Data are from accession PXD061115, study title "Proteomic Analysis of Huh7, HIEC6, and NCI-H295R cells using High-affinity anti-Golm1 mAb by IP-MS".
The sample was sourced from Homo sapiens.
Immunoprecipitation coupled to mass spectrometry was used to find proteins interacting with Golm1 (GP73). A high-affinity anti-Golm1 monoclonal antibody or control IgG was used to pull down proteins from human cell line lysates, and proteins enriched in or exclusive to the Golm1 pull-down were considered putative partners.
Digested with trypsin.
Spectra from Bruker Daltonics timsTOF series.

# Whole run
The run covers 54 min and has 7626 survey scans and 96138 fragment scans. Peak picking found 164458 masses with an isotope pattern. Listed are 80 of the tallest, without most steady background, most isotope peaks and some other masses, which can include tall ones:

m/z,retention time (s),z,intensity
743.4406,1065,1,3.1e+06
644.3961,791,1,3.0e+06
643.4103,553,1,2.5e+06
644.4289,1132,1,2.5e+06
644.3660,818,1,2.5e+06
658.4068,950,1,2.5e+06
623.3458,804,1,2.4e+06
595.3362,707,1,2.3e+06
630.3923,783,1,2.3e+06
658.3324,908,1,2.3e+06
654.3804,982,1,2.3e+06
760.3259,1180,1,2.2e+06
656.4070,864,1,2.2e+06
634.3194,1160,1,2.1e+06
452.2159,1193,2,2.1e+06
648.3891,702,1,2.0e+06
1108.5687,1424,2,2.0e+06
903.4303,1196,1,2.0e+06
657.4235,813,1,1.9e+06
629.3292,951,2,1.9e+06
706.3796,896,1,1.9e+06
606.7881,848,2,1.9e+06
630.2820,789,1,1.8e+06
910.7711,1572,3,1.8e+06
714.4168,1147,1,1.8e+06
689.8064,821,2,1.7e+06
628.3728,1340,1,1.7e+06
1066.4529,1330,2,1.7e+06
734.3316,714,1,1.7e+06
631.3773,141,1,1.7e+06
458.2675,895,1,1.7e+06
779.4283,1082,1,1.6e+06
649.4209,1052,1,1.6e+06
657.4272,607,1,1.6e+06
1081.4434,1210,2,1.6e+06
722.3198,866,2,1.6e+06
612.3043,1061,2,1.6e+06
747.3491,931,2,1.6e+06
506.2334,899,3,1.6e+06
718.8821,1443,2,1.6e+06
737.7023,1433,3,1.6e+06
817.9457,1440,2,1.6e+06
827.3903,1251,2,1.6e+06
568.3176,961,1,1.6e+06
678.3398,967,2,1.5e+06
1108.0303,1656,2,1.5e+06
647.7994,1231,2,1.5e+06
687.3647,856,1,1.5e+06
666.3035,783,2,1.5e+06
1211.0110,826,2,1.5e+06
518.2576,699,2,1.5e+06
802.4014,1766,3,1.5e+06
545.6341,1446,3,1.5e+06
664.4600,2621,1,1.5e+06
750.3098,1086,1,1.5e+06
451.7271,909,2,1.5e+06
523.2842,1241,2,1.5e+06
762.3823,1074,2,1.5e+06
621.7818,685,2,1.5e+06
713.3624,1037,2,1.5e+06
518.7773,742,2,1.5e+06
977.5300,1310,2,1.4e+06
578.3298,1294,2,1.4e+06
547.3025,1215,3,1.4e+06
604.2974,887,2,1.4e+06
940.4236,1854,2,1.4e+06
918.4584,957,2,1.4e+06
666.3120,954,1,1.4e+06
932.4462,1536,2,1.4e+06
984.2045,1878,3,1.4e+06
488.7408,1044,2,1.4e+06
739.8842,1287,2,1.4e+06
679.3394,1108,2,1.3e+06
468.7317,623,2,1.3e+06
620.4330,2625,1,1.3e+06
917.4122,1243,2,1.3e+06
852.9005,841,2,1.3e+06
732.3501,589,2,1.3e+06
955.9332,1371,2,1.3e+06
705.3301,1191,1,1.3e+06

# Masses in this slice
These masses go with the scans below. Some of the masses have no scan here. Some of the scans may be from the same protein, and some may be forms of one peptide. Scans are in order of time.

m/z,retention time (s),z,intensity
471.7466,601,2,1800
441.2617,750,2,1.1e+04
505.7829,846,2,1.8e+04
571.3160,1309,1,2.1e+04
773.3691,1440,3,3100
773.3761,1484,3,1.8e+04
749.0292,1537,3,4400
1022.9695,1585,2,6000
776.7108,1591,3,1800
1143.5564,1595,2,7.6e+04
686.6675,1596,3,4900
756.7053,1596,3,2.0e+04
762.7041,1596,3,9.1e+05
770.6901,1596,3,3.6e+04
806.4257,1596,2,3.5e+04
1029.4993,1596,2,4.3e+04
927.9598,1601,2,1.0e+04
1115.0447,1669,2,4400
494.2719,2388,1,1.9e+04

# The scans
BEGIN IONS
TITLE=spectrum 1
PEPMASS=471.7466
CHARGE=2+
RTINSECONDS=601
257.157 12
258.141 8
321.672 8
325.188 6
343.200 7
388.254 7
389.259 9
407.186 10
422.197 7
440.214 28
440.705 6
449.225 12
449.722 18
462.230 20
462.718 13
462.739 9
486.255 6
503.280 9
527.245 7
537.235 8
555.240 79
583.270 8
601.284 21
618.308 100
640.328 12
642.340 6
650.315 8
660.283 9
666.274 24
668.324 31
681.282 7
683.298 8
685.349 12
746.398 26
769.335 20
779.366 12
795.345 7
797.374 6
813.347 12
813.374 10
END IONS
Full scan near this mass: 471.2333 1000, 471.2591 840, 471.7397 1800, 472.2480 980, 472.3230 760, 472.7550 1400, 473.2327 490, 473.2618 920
Assignments: 388.254 y3 +IQK | 503.280 y4 +D | 618.308 y5 +D | 746.398 y6 +K | 325.188 b3 +VN[Ammonia-loss]K | 440.214 b4 +D | 555.240 b5 +D | 668.324 b6 +I | 258.141 y2-NH3 | 486.255 y4-NH3 | 601.284 y5-NH3 | 422.197 b4-H2O | 537.235 b5-H2O | 650.315 b6-H2O | 527.245 a5 | 640.328 a6 | 462.739 parent-H2O^2+
Best match: VN[Ammonia-loss]KDDIQK, probability 0.75; else something else, probability 0.25
Source protein: Myosin-9 (MYH9, P35579) (or a close relative), if the peptide is right

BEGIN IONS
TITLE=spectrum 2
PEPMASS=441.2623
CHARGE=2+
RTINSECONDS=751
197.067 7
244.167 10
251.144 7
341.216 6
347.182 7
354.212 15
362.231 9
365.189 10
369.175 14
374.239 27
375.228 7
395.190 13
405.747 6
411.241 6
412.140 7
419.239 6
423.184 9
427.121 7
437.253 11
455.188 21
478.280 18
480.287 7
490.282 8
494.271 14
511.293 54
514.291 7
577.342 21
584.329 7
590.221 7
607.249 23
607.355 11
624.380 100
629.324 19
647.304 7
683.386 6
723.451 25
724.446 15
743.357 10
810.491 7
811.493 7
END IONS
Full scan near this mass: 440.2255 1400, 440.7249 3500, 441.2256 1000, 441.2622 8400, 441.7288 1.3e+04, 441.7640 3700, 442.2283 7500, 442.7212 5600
Assignments: 374.239 y3 +NLK | 511.293 y4 +H | 624.380 y5 +L | 723.451 y6 +V | 362.231 y6^2+ | 810.491 y7 +S | 405.747 y7^2+ | 494.271 y4-NH3 | 607.355 y5-NH3 | 490.282 b5-H2O | 437.253 internal SVLH | 478.280 internal LHNL | 811.493 y7 isotope
Best match: ASVLHNLK, probability 0.99
Source protein: Myosin-9 (MYH9, P35579) (or a close relative)

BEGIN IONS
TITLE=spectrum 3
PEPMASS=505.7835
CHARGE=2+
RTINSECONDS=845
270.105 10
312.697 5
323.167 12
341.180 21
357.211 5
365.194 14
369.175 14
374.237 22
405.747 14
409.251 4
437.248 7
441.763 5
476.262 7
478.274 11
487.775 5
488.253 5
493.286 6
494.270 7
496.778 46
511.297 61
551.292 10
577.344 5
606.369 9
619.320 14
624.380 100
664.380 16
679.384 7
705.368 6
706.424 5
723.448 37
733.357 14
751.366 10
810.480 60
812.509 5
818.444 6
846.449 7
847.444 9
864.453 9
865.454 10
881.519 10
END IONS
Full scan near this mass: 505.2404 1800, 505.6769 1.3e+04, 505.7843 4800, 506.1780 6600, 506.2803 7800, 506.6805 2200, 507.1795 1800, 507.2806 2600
Against scan 2, the neutral mass is about 129.04 Da heavier. The peaks in common include scan 2's y3, y4, y5, y6, y7 and y7^2+.
Assignments: 374.237 y3 +NLK | 511.297 y4 +H | 624.380 y5 +L | 312.697 y5^2+ | 723.448 y6 +V | 810.480 y7 +S | 405.747 y7^2+ | 881.519 y8 +A | 751.366 b7 | 864.453 b8 +L | 357.211 y3-NH3 | 493.286 y4-H2O | 494.270 y4-NH3 | 706.424 y6-NH3 | 270.105 b3-H2O | 369.175 b4-H2O | 619.320 b6-H2O | 733.357 b7-H2O | 846.449 b8-H2O | 496.778 parent-H2O^2+ | 365.194 internal LHN | 437.248 internal SVLH | 478.274 internal LHNL
Best match: EASVLHNLK, probability 0.99
Source protein: Myosin-9 (MYH9, P35579) (or a close relative)

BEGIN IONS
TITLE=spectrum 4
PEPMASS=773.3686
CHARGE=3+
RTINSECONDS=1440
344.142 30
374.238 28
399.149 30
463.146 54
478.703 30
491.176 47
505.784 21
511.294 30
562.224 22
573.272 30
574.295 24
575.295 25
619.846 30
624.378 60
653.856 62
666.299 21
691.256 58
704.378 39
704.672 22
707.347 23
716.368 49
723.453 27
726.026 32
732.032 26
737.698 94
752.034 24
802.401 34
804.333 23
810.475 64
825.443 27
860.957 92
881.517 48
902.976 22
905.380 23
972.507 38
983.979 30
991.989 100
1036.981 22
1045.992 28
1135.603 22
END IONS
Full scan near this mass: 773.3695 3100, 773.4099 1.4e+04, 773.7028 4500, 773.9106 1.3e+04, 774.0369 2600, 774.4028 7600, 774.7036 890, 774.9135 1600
Assignments: nothing assigned
Best match: not identified

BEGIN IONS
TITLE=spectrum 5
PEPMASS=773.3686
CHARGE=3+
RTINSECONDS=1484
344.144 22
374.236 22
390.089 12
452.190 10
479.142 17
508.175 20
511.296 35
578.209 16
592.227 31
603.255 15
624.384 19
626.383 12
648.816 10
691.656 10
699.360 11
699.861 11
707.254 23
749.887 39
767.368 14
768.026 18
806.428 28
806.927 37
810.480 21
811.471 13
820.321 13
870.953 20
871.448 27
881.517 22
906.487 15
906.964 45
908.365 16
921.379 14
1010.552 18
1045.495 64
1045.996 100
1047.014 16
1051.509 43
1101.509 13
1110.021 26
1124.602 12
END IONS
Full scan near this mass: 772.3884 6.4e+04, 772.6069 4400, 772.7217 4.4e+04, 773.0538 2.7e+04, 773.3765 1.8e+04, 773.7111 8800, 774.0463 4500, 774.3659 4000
Compared with scan 3, this peptide measures about 1307.53 Da heavier. Shared peaks include scan 3's y3, y4, y5, y7 and y8.
Assignments: 374.236 y3 +NLK | 511.296 y4 +H | 624.384 y5 +L | 810.480 y7 +SV | 881.517 y8 +A | 1010.552 y9 +E | 1124.602 y10 +N | 699.360 y12^2+ +C[Carbamidomethyl]L | 749.887 y13^2+ +T | 806.428 y14^2+ +L | 870.953 y15^2+ +E | 1045.495 y18^2+ +DM[Dioxidation]A | 1110.021 y19^2+ +E | 344.144 b3 +VED | 578.209 b5 +M[Dioxidation]A | 707.254 b6 +E | 921.379 b8 +LT | 1101.509 y19-NH3^2+ | 767.368 parent-H2O^3+ | 479.142 internal EDM[Dioxidation]A | 699.861 y12^2+ isotope | 806.927 y14^2+ isotope | 871.448 y15^2+ isotope | 1045.996 y18^2+ isotope
Best match: VEDM[Dioxidation]AELTC[Carbamidomethyl]LNEASVLHNLK, probability 0.85; else something else, probability 0.15
Source protein: Myosin-9 (MYH9, P35579) (or a close relative)

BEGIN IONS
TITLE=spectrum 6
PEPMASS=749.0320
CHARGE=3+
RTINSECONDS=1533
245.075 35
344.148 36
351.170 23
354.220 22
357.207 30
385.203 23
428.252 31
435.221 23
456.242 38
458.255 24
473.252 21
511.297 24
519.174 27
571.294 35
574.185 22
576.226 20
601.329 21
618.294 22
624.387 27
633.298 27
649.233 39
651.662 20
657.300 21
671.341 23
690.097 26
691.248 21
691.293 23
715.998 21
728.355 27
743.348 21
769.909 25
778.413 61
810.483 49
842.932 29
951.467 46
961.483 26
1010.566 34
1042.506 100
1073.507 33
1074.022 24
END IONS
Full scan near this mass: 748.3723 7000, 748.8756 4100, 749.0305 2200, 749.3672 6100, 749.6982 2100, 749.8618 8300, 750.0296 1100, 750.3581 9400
Compared with scan 5, the neutral mass is about 73.01 Da lighter. Shared peaks include that scan's b3, y4, y5, y7 and y9. Shifted by that mass, divided by the ion's charge: that scan's y19^2+ to 1073.507.
Assignments: 511.297 y4 | 624.387 y5 +L | 810.483 y7 +SV | 1010.566 y9 +EA | 951.467 y17^2+ | 1073.507 y19^2+ +ED | 344.148 b3 +VED | 691.248 b6 +M[Oxidation]AE | 357.207 y3-NH3 | 743.348 parent-NH3^3+
Best match: VEDM[Oxidation]AELTCLNEASVLHNLK, probability 0.85; else something else, probability 0.15
Source protein: Myosin-9 (MYH9, P35579) (or a close relative)

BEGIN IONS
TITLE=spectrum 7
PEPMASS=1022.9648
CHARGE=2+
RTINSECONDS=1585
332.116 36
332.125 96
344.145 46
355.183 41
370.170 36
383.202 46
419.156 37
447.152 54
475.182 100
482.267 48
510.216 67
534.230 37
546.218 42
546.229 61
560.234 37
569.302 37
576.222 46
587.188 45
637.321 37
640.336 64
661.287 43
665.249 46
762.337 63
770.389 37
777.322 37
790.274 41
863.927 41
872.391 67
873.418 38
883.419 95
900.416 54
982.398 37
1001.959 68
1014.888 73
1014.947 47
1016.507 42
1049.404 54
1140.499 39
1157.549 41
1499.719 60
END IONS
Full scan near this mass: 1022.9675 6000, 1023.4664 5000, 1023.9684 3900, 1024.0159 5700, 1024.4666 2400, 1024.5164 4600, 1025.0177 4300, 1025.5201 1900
Assignments: 383.202 y3 +LHN | 482.267 y4 +V | 569.302 y5 +S | 640.336 y6 +A | 883.419 y8 +NE | 1499.719 y13 | 344.145 b3 +VED | 475.182 b4 +M | 546.218 b5 +A | 1049.404 b9 | 332.125 internal MAE | 447.152 internal EDMA
Best match: VEDMAELTC[Carbamidomethyl]LNEASVLHN, probability 0.90
Source protein: Myosin-9 (MYH9, P35579) (or a close relative)

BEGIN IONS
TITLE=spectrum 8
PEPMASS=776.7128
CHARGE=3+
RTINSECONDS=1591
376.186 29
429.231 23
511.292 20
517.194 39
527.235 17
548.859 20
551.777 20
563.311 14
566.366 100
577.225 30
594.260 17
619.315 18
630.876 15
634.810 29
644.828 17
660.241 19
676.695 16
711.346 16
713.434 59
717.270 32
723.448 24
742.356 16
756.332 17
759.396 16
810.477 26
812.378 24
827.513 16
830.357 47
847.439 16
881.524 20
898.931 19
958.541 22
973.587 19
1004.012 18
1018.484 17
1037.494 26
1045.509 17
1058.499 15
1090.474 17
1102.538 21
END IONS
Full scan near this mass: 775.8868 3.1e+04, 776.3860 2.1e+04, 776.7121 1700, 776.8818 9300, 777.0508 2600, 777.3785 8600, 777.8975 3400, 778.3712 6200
Assignments: 511.292 y4 | 723.448 y6 +VL | 810.477 y7 +S | 881.524 y8 +A | 1037.494 y18^2+ | 517.194 b4 | 717.270 b6 +AE | 830.357 b7 +L
Best match: [Delta:H(2)C(2)]-VEDM[Oxidation]AELTC[Carbamidomethyl]LNEASVLHNLK, probability 0.40; else something else, probability 0.60
Source protein: Myosin-9 (MYH9, P35579) (or a close relative), if the peptide is right

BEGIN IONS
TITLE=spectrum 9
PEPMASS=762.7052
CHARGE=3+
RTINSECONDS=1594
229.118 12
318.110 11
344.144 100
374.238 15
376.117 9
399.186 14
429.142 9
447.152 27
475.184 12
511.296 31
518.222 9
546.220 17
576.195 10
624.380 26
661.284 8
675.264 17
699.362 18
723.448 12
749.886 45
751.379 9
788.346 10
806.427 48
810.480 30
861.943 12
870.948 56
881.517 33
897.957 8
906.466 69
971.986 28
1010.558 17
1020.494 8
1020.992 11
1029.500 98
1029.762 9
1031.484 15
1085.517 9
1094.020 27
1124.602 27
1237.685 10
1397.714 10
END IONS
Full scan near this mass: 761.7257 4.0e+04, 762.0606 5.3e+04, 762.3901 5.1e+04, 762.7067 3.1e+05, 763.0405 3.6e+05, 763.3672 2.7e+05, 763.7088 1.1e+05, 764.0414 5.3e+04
Relative to scan 5, this peptide measures about 31.99 Da lighter. The peaks in common include that scan's y7, y8, y9, y10, y12^2+, y13^2+, y14^2+ and y15^2+. Moved by the same mass, divided by the ion's charge: that scan's b5 to 546.220, b6 to 675.264, y18^2+ to 1029.500, y19^2+ to 1094.020.
Assignments: 374.238 y3 +NLK | 511.296 y4 +H | 624.380 y5 +L | 723.448 y6 +V | 810.480 y7 +S | 881.517 y8 +A | 1010.558 y9 +E | 1124.602 y10 +N | 1237.685 y11 +L | 1397.714 y12 +C[Carbamidomethyl] | 699.362 y12^2+ | 749.886 y13^2+ +T | 806.427 y14^2+ +L | 870.948 y15^2+ +E | 906.466 y16^2+ +A | 971.986 y17^2+ +M | 1029.500 y18^2+ +D | 1094.020 y19^2+ +E | 229.118 b2 +VE | 344.144 b3 +D | 475.184 b4 +M | 546.220 b5 +A | 675.264 b6 +E | 788.346 b7 +L | 861.943 y15-H2O^2+ | 897.957 y16-NH3^2+ | 1020.494 y18-H2O^2+ | 1020.992 y18-NH3^2+ | 1085.517 y19-NH3^2+ | 518.222 a5 | 318.110 internal DMA | 376.117 internal EDM | 447.152 internal EDMA
Best match: VEDMAELTC[Carbamidomethyl]LNEASVLHNLK, probability 0.99
Source protein: Myosin-9 (MYH9, P35579) (or a close relative)

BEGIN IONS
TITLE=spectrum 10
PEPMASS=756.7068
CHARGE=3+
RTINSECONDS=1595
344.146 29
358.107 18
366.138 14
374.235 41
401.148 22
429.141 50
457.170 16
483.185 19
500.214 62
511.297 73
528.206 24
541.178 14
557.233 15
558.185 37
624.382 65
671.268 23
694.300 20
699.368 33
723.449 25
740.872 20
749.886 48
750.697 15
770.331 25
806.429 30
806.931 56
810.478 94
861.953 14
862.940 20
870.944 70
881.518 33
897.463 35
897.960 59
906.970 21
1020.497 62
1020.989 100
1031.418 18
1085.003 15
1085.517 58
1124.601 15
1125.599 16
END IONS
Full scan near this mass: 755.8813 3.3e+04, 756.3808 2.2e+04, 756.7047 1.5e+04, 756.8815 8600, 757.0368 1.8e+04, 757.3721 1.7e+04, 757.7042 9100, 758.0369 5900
Assignments: 374.235 y3 +NLK | 511.297 y4 +H | 624.382 y5 +L | 723.449 y6 +V | 810.478 y7 +S | 881.518 y8 +A | 1124.601 y10 +NE | 699.368 y12^2+ +C[Carbamidomethyl]L | 749.886 y13^2+ +T | 806.429 y14^2+ +L | 861.953 y15^2+ +E[Dehydrated] | 897.463 y16^2+ +A | 1020.497 y18^2+ +DM | 1085.003 y19^2+ +E | 344.146 b3 +VED | 770.331 b7 | 1031.418 b9 +TC[Carbamidomethyl] | 740.872 y13-H2O^2+ | 457.170 b4-H2O | 528.206 b5-H2O | 750.697 parent-H2O^3+ | 429.141 internal DMAE[Dehydrated] | 806.931 y14^2+ isotope | 897.960 y16^2+ isotope | 1125.599 y10 isotope
Best match: VEDMAE[Dehydrated]LTC[Carbamidomethyl]LNEASVLHNLK, probability 0.45; else VED[Dehydrated]MAELTC[Carbamidomethyl]LNEASVLHNLK, probability 0.25; else something else, probability 0.30
The peaks do not settle the modification site.
Source protein: Myosin-9 (MYH9, P35579) (or a close relative), if the peptide is right

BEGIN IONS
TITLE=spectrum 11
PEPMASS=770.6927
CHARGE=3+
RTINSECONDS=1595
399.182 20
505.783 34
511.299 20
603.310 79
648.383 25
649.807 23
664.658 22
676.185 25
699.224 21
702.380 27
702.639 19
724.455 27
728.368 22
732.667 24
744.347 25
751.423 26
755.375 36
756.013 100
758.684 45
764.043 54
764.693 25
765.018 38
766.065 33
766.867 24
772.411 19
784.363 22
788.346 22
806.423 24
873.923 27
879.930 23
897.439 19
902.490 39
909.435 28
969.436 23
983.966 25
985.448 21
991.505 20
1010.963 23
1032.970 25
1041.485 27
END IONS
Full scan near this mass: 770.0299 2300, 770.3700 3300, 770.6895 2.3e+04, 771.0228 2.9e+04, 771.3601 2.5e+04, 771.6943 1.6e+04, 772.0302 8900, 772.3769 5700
Assignments: 511.299 y4 | 505.783 y9^2+ | 806.423 y14^2+ | 983.966 y17^2+ +MAE[Cation:Al] | 1041.485 y18^2+ +D | 699.224 b6 | 873.923 y15-H2O^2+ | 909.435 y16-H2O^2+ | 1032.970 y18-NH3^2+ | 764.693 parent-H2O^3+ | 765.018 parent-NH3^3+
Best match: VEDMAELTC[Carbamidomethyl]LNEASVLHNLK with an aluminium ion in place of three protons (+23.958 Da) (unlocalised), probability 0.40; else something else, probability 0.60
Source protein: Myosin-9 (MYH9, P35579) (or a close relative), if the peptide is right

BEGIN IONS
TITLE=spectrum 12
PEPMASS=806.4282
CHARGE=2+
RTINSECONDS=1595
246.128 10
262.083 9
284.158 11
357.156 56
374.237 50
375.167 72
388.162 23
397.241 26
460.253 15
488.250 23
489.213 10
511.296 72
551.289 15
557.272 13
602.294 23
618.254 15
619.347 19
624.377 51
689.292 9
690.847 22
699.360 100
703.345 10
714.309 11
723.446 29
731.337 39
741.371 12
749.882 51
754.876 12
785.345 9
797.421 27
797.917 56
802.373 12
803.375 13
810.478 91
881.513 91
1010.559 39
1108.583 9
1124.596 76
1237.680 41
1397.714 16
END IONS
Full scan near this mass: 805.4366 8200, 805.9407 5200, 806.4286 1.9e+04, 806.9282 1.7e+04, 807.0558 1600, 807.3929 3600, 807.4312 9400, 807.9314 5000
Against scan 3, this peptide measures about 601.29 Da heavier. Shared peaks include that scan's y3, y4, y5, y6, y7 and y8.
Assignments: 374.237 y3 +NLK | 511.296 y4 +H | 624.377 y5 +L | 723.446 y6 +V | 810.478 y7 +S | 881.513 y8 +A | 1010.559 y9 +E | 1124.596 y10 +N | 1237.680 y11 +L | 619.347 y11^2+ | 1397.714 y12 +C[Carbamidomethyl] | 699.360 y12^2+ | 749.882 y13^2+ +T | 375.167 b3 +LTC[Carbamidomethyl] | 488.250 b4 +L | 602.294 b5 +N | 731.337 b6 +E | 802.373 b7 +A | 690.847 y12-NH3^2+ | 741.371 y13-NH3^2+ | 357.156 b3-H2O | 714.309 b6-NH3 | 785.345 b7-NH3 | 460.253 a4 | 797.421 parent-H2O^2+ | 797.917 parent-NH3^2+ | 262.083 internal TC[Carbamidomethyl] | 388.162 internal C[Carbamidomethyl]LN | 489.213 internal TC[Carbamidomethyl]LN
Best match: LTC[Carbamidomethyl]LNEASVLHNLK, probability 0.99
Source protein: Myosin-9 (MYH9, P35579) (or a close relative)

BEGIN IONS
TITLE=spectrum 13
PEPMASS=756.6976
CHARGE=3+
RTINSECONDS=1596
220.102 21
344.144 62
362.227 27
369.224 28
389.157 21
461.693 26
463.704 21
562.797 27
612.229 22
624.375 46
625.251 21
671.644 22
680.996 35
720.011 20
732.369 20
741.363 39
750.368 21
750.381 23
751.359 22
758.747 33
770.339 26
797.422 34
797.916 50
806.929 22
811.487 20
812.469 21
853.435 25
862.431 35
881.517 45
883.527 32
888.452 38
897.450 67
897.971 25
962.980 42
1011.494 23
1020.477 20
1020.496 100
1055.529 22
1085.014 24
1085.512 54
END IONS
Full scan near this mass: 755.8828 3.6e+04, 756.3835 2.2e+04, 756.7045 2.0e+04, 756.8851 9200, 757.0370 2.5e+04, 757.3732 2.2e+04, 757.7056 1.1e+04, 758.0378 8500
Assignments: 624.375 y5 | 362.227 y6^2+ +V | 881.517 y8 +AS | 562.797 y10^2+ +NE | 797.422 y14^2+ | 897.450 y16^2+ +AE | 962.980 y17^2+ +M | 1020.496 y18^2+ +D | 1085.014 y19^2+ +E | 344.144 b3 +VED | 732.369 y13-NH3^2+ | 853.435 y15-NH3^2+ | 888.452 y16-H2O^2+ | 1011.494 y18-H2O^2+ | 770.339 b7-H2O | 1085.512 y19^2+ isotope
Best match: VEDMAELT[Dehydrated]C[Carbamidomethyl]LNEASVLHNLK, probability 0.25; else VEDMAELTC[Carbamidomethyl]LNE[Dehydrated]ASVLHNLK, probability 0.05; else something else, probability 0.70
The peaks do not settle the modification site.
Source protein: Myosin-9 (MYH9, P35579) (or a close relative), if the peptide is right

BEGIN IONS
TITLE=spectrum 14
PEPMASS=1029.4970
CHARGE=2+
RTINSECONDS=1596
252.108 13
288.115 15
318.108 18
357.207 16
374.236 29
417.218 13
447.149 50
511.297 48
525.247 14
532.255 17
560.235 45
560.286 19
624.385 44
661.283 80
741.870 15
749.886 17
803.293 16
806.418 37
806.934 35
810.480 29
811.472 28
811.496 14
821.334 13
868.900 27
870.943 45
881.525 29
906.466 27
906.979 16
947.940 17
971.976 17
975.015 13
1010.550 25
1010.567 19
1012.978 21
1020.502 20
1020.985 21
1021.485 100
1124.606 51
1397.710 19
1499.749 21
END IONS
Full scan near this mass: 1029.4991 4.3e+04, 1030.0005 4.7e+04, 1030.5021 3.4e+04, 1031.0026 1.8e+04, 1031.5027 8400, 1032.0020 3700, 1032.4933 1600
Relative to scan 9, the neutral mass is about 228.11 Da lighter. The two peak together, so the shorter may have broken off the longer in the ion source. The peaks in common include that scan's y9, y10, y12, y13^2+, y14^2+, y15^2+, y16^2+ and y17^2+. Shifted by that mass: that scan's b5 to 318.108 (b3 here), b6 to 447.149 (b4 here), b7 to 560.235 (b5 here).
Assignments: 374.236 y3 +NLK | 511.297 y4 +H | 624.385 y5 +L | 810.480 y7 +SV | 881.525 y8 +A | 1010.567 y9 +E | 1124.606 y10 +N | 1397.710 y12 +C[Carbamidomethyl]L | 749.886 y13^2+ +T | 806.418 y14^2+ +L | 870.943 y15^2+ +E | 906.466 y16^2+ +A | 971.976 y17^2+ +M | 318.108 b3 +DMA | 447.149 b4 +E | 560.235 b5 +L | 661.283 b6 +T | 357.207 y3-NH3 | 803.293 b7-H2O | 947.940 b17-NH3^2+ | 1020.502 parent-H2O^2+ | 1020.985 parent-NH3^2+ | 252.108 internal HN
Best match: DMAELTC[Carbamidomethyl]LNEASVLHNLK, probability 0.99
Source protein: Myosin-9 (MYH9, P35579) (or a close relative)

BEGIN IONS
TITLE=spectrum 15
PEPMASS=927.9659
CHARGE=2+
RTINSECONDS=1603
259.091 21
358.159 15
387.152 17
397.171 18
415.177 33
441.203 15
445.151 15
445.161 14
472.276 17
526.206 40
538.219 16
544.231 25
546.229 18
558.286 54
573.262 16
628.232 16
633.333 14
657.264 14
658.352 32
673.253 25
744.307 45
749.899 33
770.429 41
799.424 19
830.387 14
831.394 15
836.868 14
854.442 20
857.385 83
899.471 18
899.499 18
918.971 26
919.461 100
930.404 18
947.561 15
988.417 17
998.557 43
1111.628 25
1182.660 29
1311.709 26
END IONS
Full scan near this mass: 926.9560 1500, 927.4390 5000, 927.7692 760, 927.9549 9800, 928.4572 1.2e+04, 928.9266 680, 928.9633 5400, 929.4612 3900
Assignments: 558.286 y5 | 770.429 y7 +LV | 899.471 y8 +E | 998.557 y9 +V | 1111.628 y10 +I | 1182.660 y11 +A | 1311.709 y12 +E | 259.091 b2 +EE | 358.159 b3 +V | 415.177 b4 +G | 544.231 b5 +E | 744.307 b7 +EA | 857.385 b8 +I | 854.442 y16-H2O^2+ | 397.171 b4-H2O | 526.206 b5-H2O | 918.971 parent-H2O^2+ | 919.461 parent-NH3^2+ | 387.152 internal GEEA
Best match: EEVGEEAIVELVEN[Ammonia-loss]GKK, probability 0.65; else something else, probability 0.35
Source protein: Myosin-9 (MYH9, P35579), if the peptide is right

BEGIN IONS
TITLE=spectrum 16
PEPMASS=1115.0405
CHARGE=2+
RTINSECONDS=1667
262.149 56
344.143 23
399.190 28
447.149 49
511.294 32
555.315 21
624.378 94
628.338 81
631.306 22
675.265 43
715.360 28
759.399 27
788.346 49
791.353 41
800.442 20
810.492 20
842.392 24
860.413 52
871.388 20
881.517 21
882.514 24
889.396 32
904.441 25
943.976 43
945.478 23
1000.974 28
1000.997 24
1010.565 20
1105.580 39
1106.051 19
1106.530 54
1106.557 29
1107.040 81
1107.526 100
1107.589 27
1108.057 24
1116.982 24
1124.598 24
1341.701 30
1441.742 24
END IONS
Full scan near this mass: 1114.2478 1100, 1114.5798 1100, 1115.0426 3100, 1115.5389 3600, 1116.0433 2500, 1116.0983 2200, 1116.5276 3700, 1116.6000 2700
Compared with scan 9, this peptide measures about 57.03 Da lighter. Recurring here: that scan's b6, b7, y4, y5, y7, y8, y9 and y10. Shifted by that mass, divided by the ion's charge: scan 9's y18^2+ to 1000.997.
Assignments: 511.294 y4 | 624.378 y5 +L | 810.492 y7 +SV | 881.517 y8 +A | 1010.565 y9 +E | 1124.598 y10 +N | 1441.742 y13 +TCL | 1000.997 y18^2+ | 344.143 b3 +VED | 675.265 b6 +MAE | 788.346 b7 +L | 889.396 b8 +T | 1107.589 y10-NH3 | 871.388 b8-H2O | 1106.051 parent-H2O^2+ | 1106.530 parent-NH3^2+ | 882.514 y8 isotope | 1106.557 parent-H2O^2+ isotope | 1107.040 parent-NH3^2+ isotope
Best match: VEDMAELTCLNEASVLHNLK, probability 0.99
Source protein: Myosin-9 (MYH9, P35579) (or a close relative)

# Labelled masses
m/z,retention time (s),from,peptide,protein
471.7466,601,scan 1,VN[Ammonia-loss]KDDIQK (uncertain),"MYH9 (or a close relative), if the peptide is right"
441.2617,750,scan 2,ASVLHNLK,MYH9 (or a close relative)
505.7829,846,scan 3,EASVLHNLK,MYH9 (or a close relative)
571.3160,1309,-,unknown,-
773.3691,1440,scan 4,unknown,-
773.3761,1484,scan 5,VEDM[Dioxidation]AELTC[Carbamidomethyl]LNEASVLHNLK,MYH9 (or a close relative)
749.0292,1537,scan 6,VEDM[Oxidation]AELTCLNEASVLHNLK,MYH9 (or a close relative)
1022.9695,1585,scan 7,VEDMAELTC[Carbamidomethyl]LNEASVLHN,MYH9 (or a close relative)
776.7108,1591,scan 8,[Delta:H(2)C(2)]-VEDM[Oxidation]AELTC[Carbamidomethyl]LNEASVLHNLK (only a guess),"MYH9 (or a close relative), if the peptide is right"
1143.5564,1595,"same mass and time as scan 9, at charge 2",VEDMAELTC[Carbamidomethyl]LNEASVLHNLK,MYH9 (or a close relative)
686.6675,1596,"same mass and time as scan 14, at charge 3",DMAELTC[Carbamidomethyl]LNEASVLHNLK,MYH9 (or a close relative)
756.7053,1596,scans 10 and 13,VEDMAE[Dehydrated]LTC[Carbamidomethyl]LNEASVLHNLK (only a guess),"MYH9 (or a close relative), if the peptide is right"
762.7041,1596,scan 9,VEDMAELTC[Carbamidomethyl]LNEASVLHNLK,MYH9 (or a close relative)
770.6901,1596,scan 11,"VEDMAELTC[Carbamidomethyl]LNEASVLHNLK plus an aluminium ion in place of three protons (+23.958 Da), site not determined (only a guess)","MYH9 (or a close relative), if the peptide is right"
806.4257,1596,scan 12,LTC[Carbamidomethyl]LNEASVLHNLK,MYH9 (or a close relative)
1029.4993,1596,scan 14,DMAELTC[Carbamidomethyl]LNEASVLHNLK,MYH9 (or a close relative)
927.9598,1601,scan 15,EEVGEEAIVELVEN[Ammonia-loss]GKK (uncertain),"MYH9, if the peptide is right"
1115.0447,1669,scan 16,VEDMAELTCLNEASVLHNLK,MYH9 (or a close relative)
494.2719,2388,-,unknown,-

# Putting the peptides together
- Scans 2, 3, 5, 6, 7, 9, 12, 14 and 16: 6 peptides of Myosin-9 (MYH9, P35579). These scans cover residues 83-102 of its 1960 residues. Each could also come from a close relative. Scans 1, 8, 10, 11, 13 and 15 may belong here too.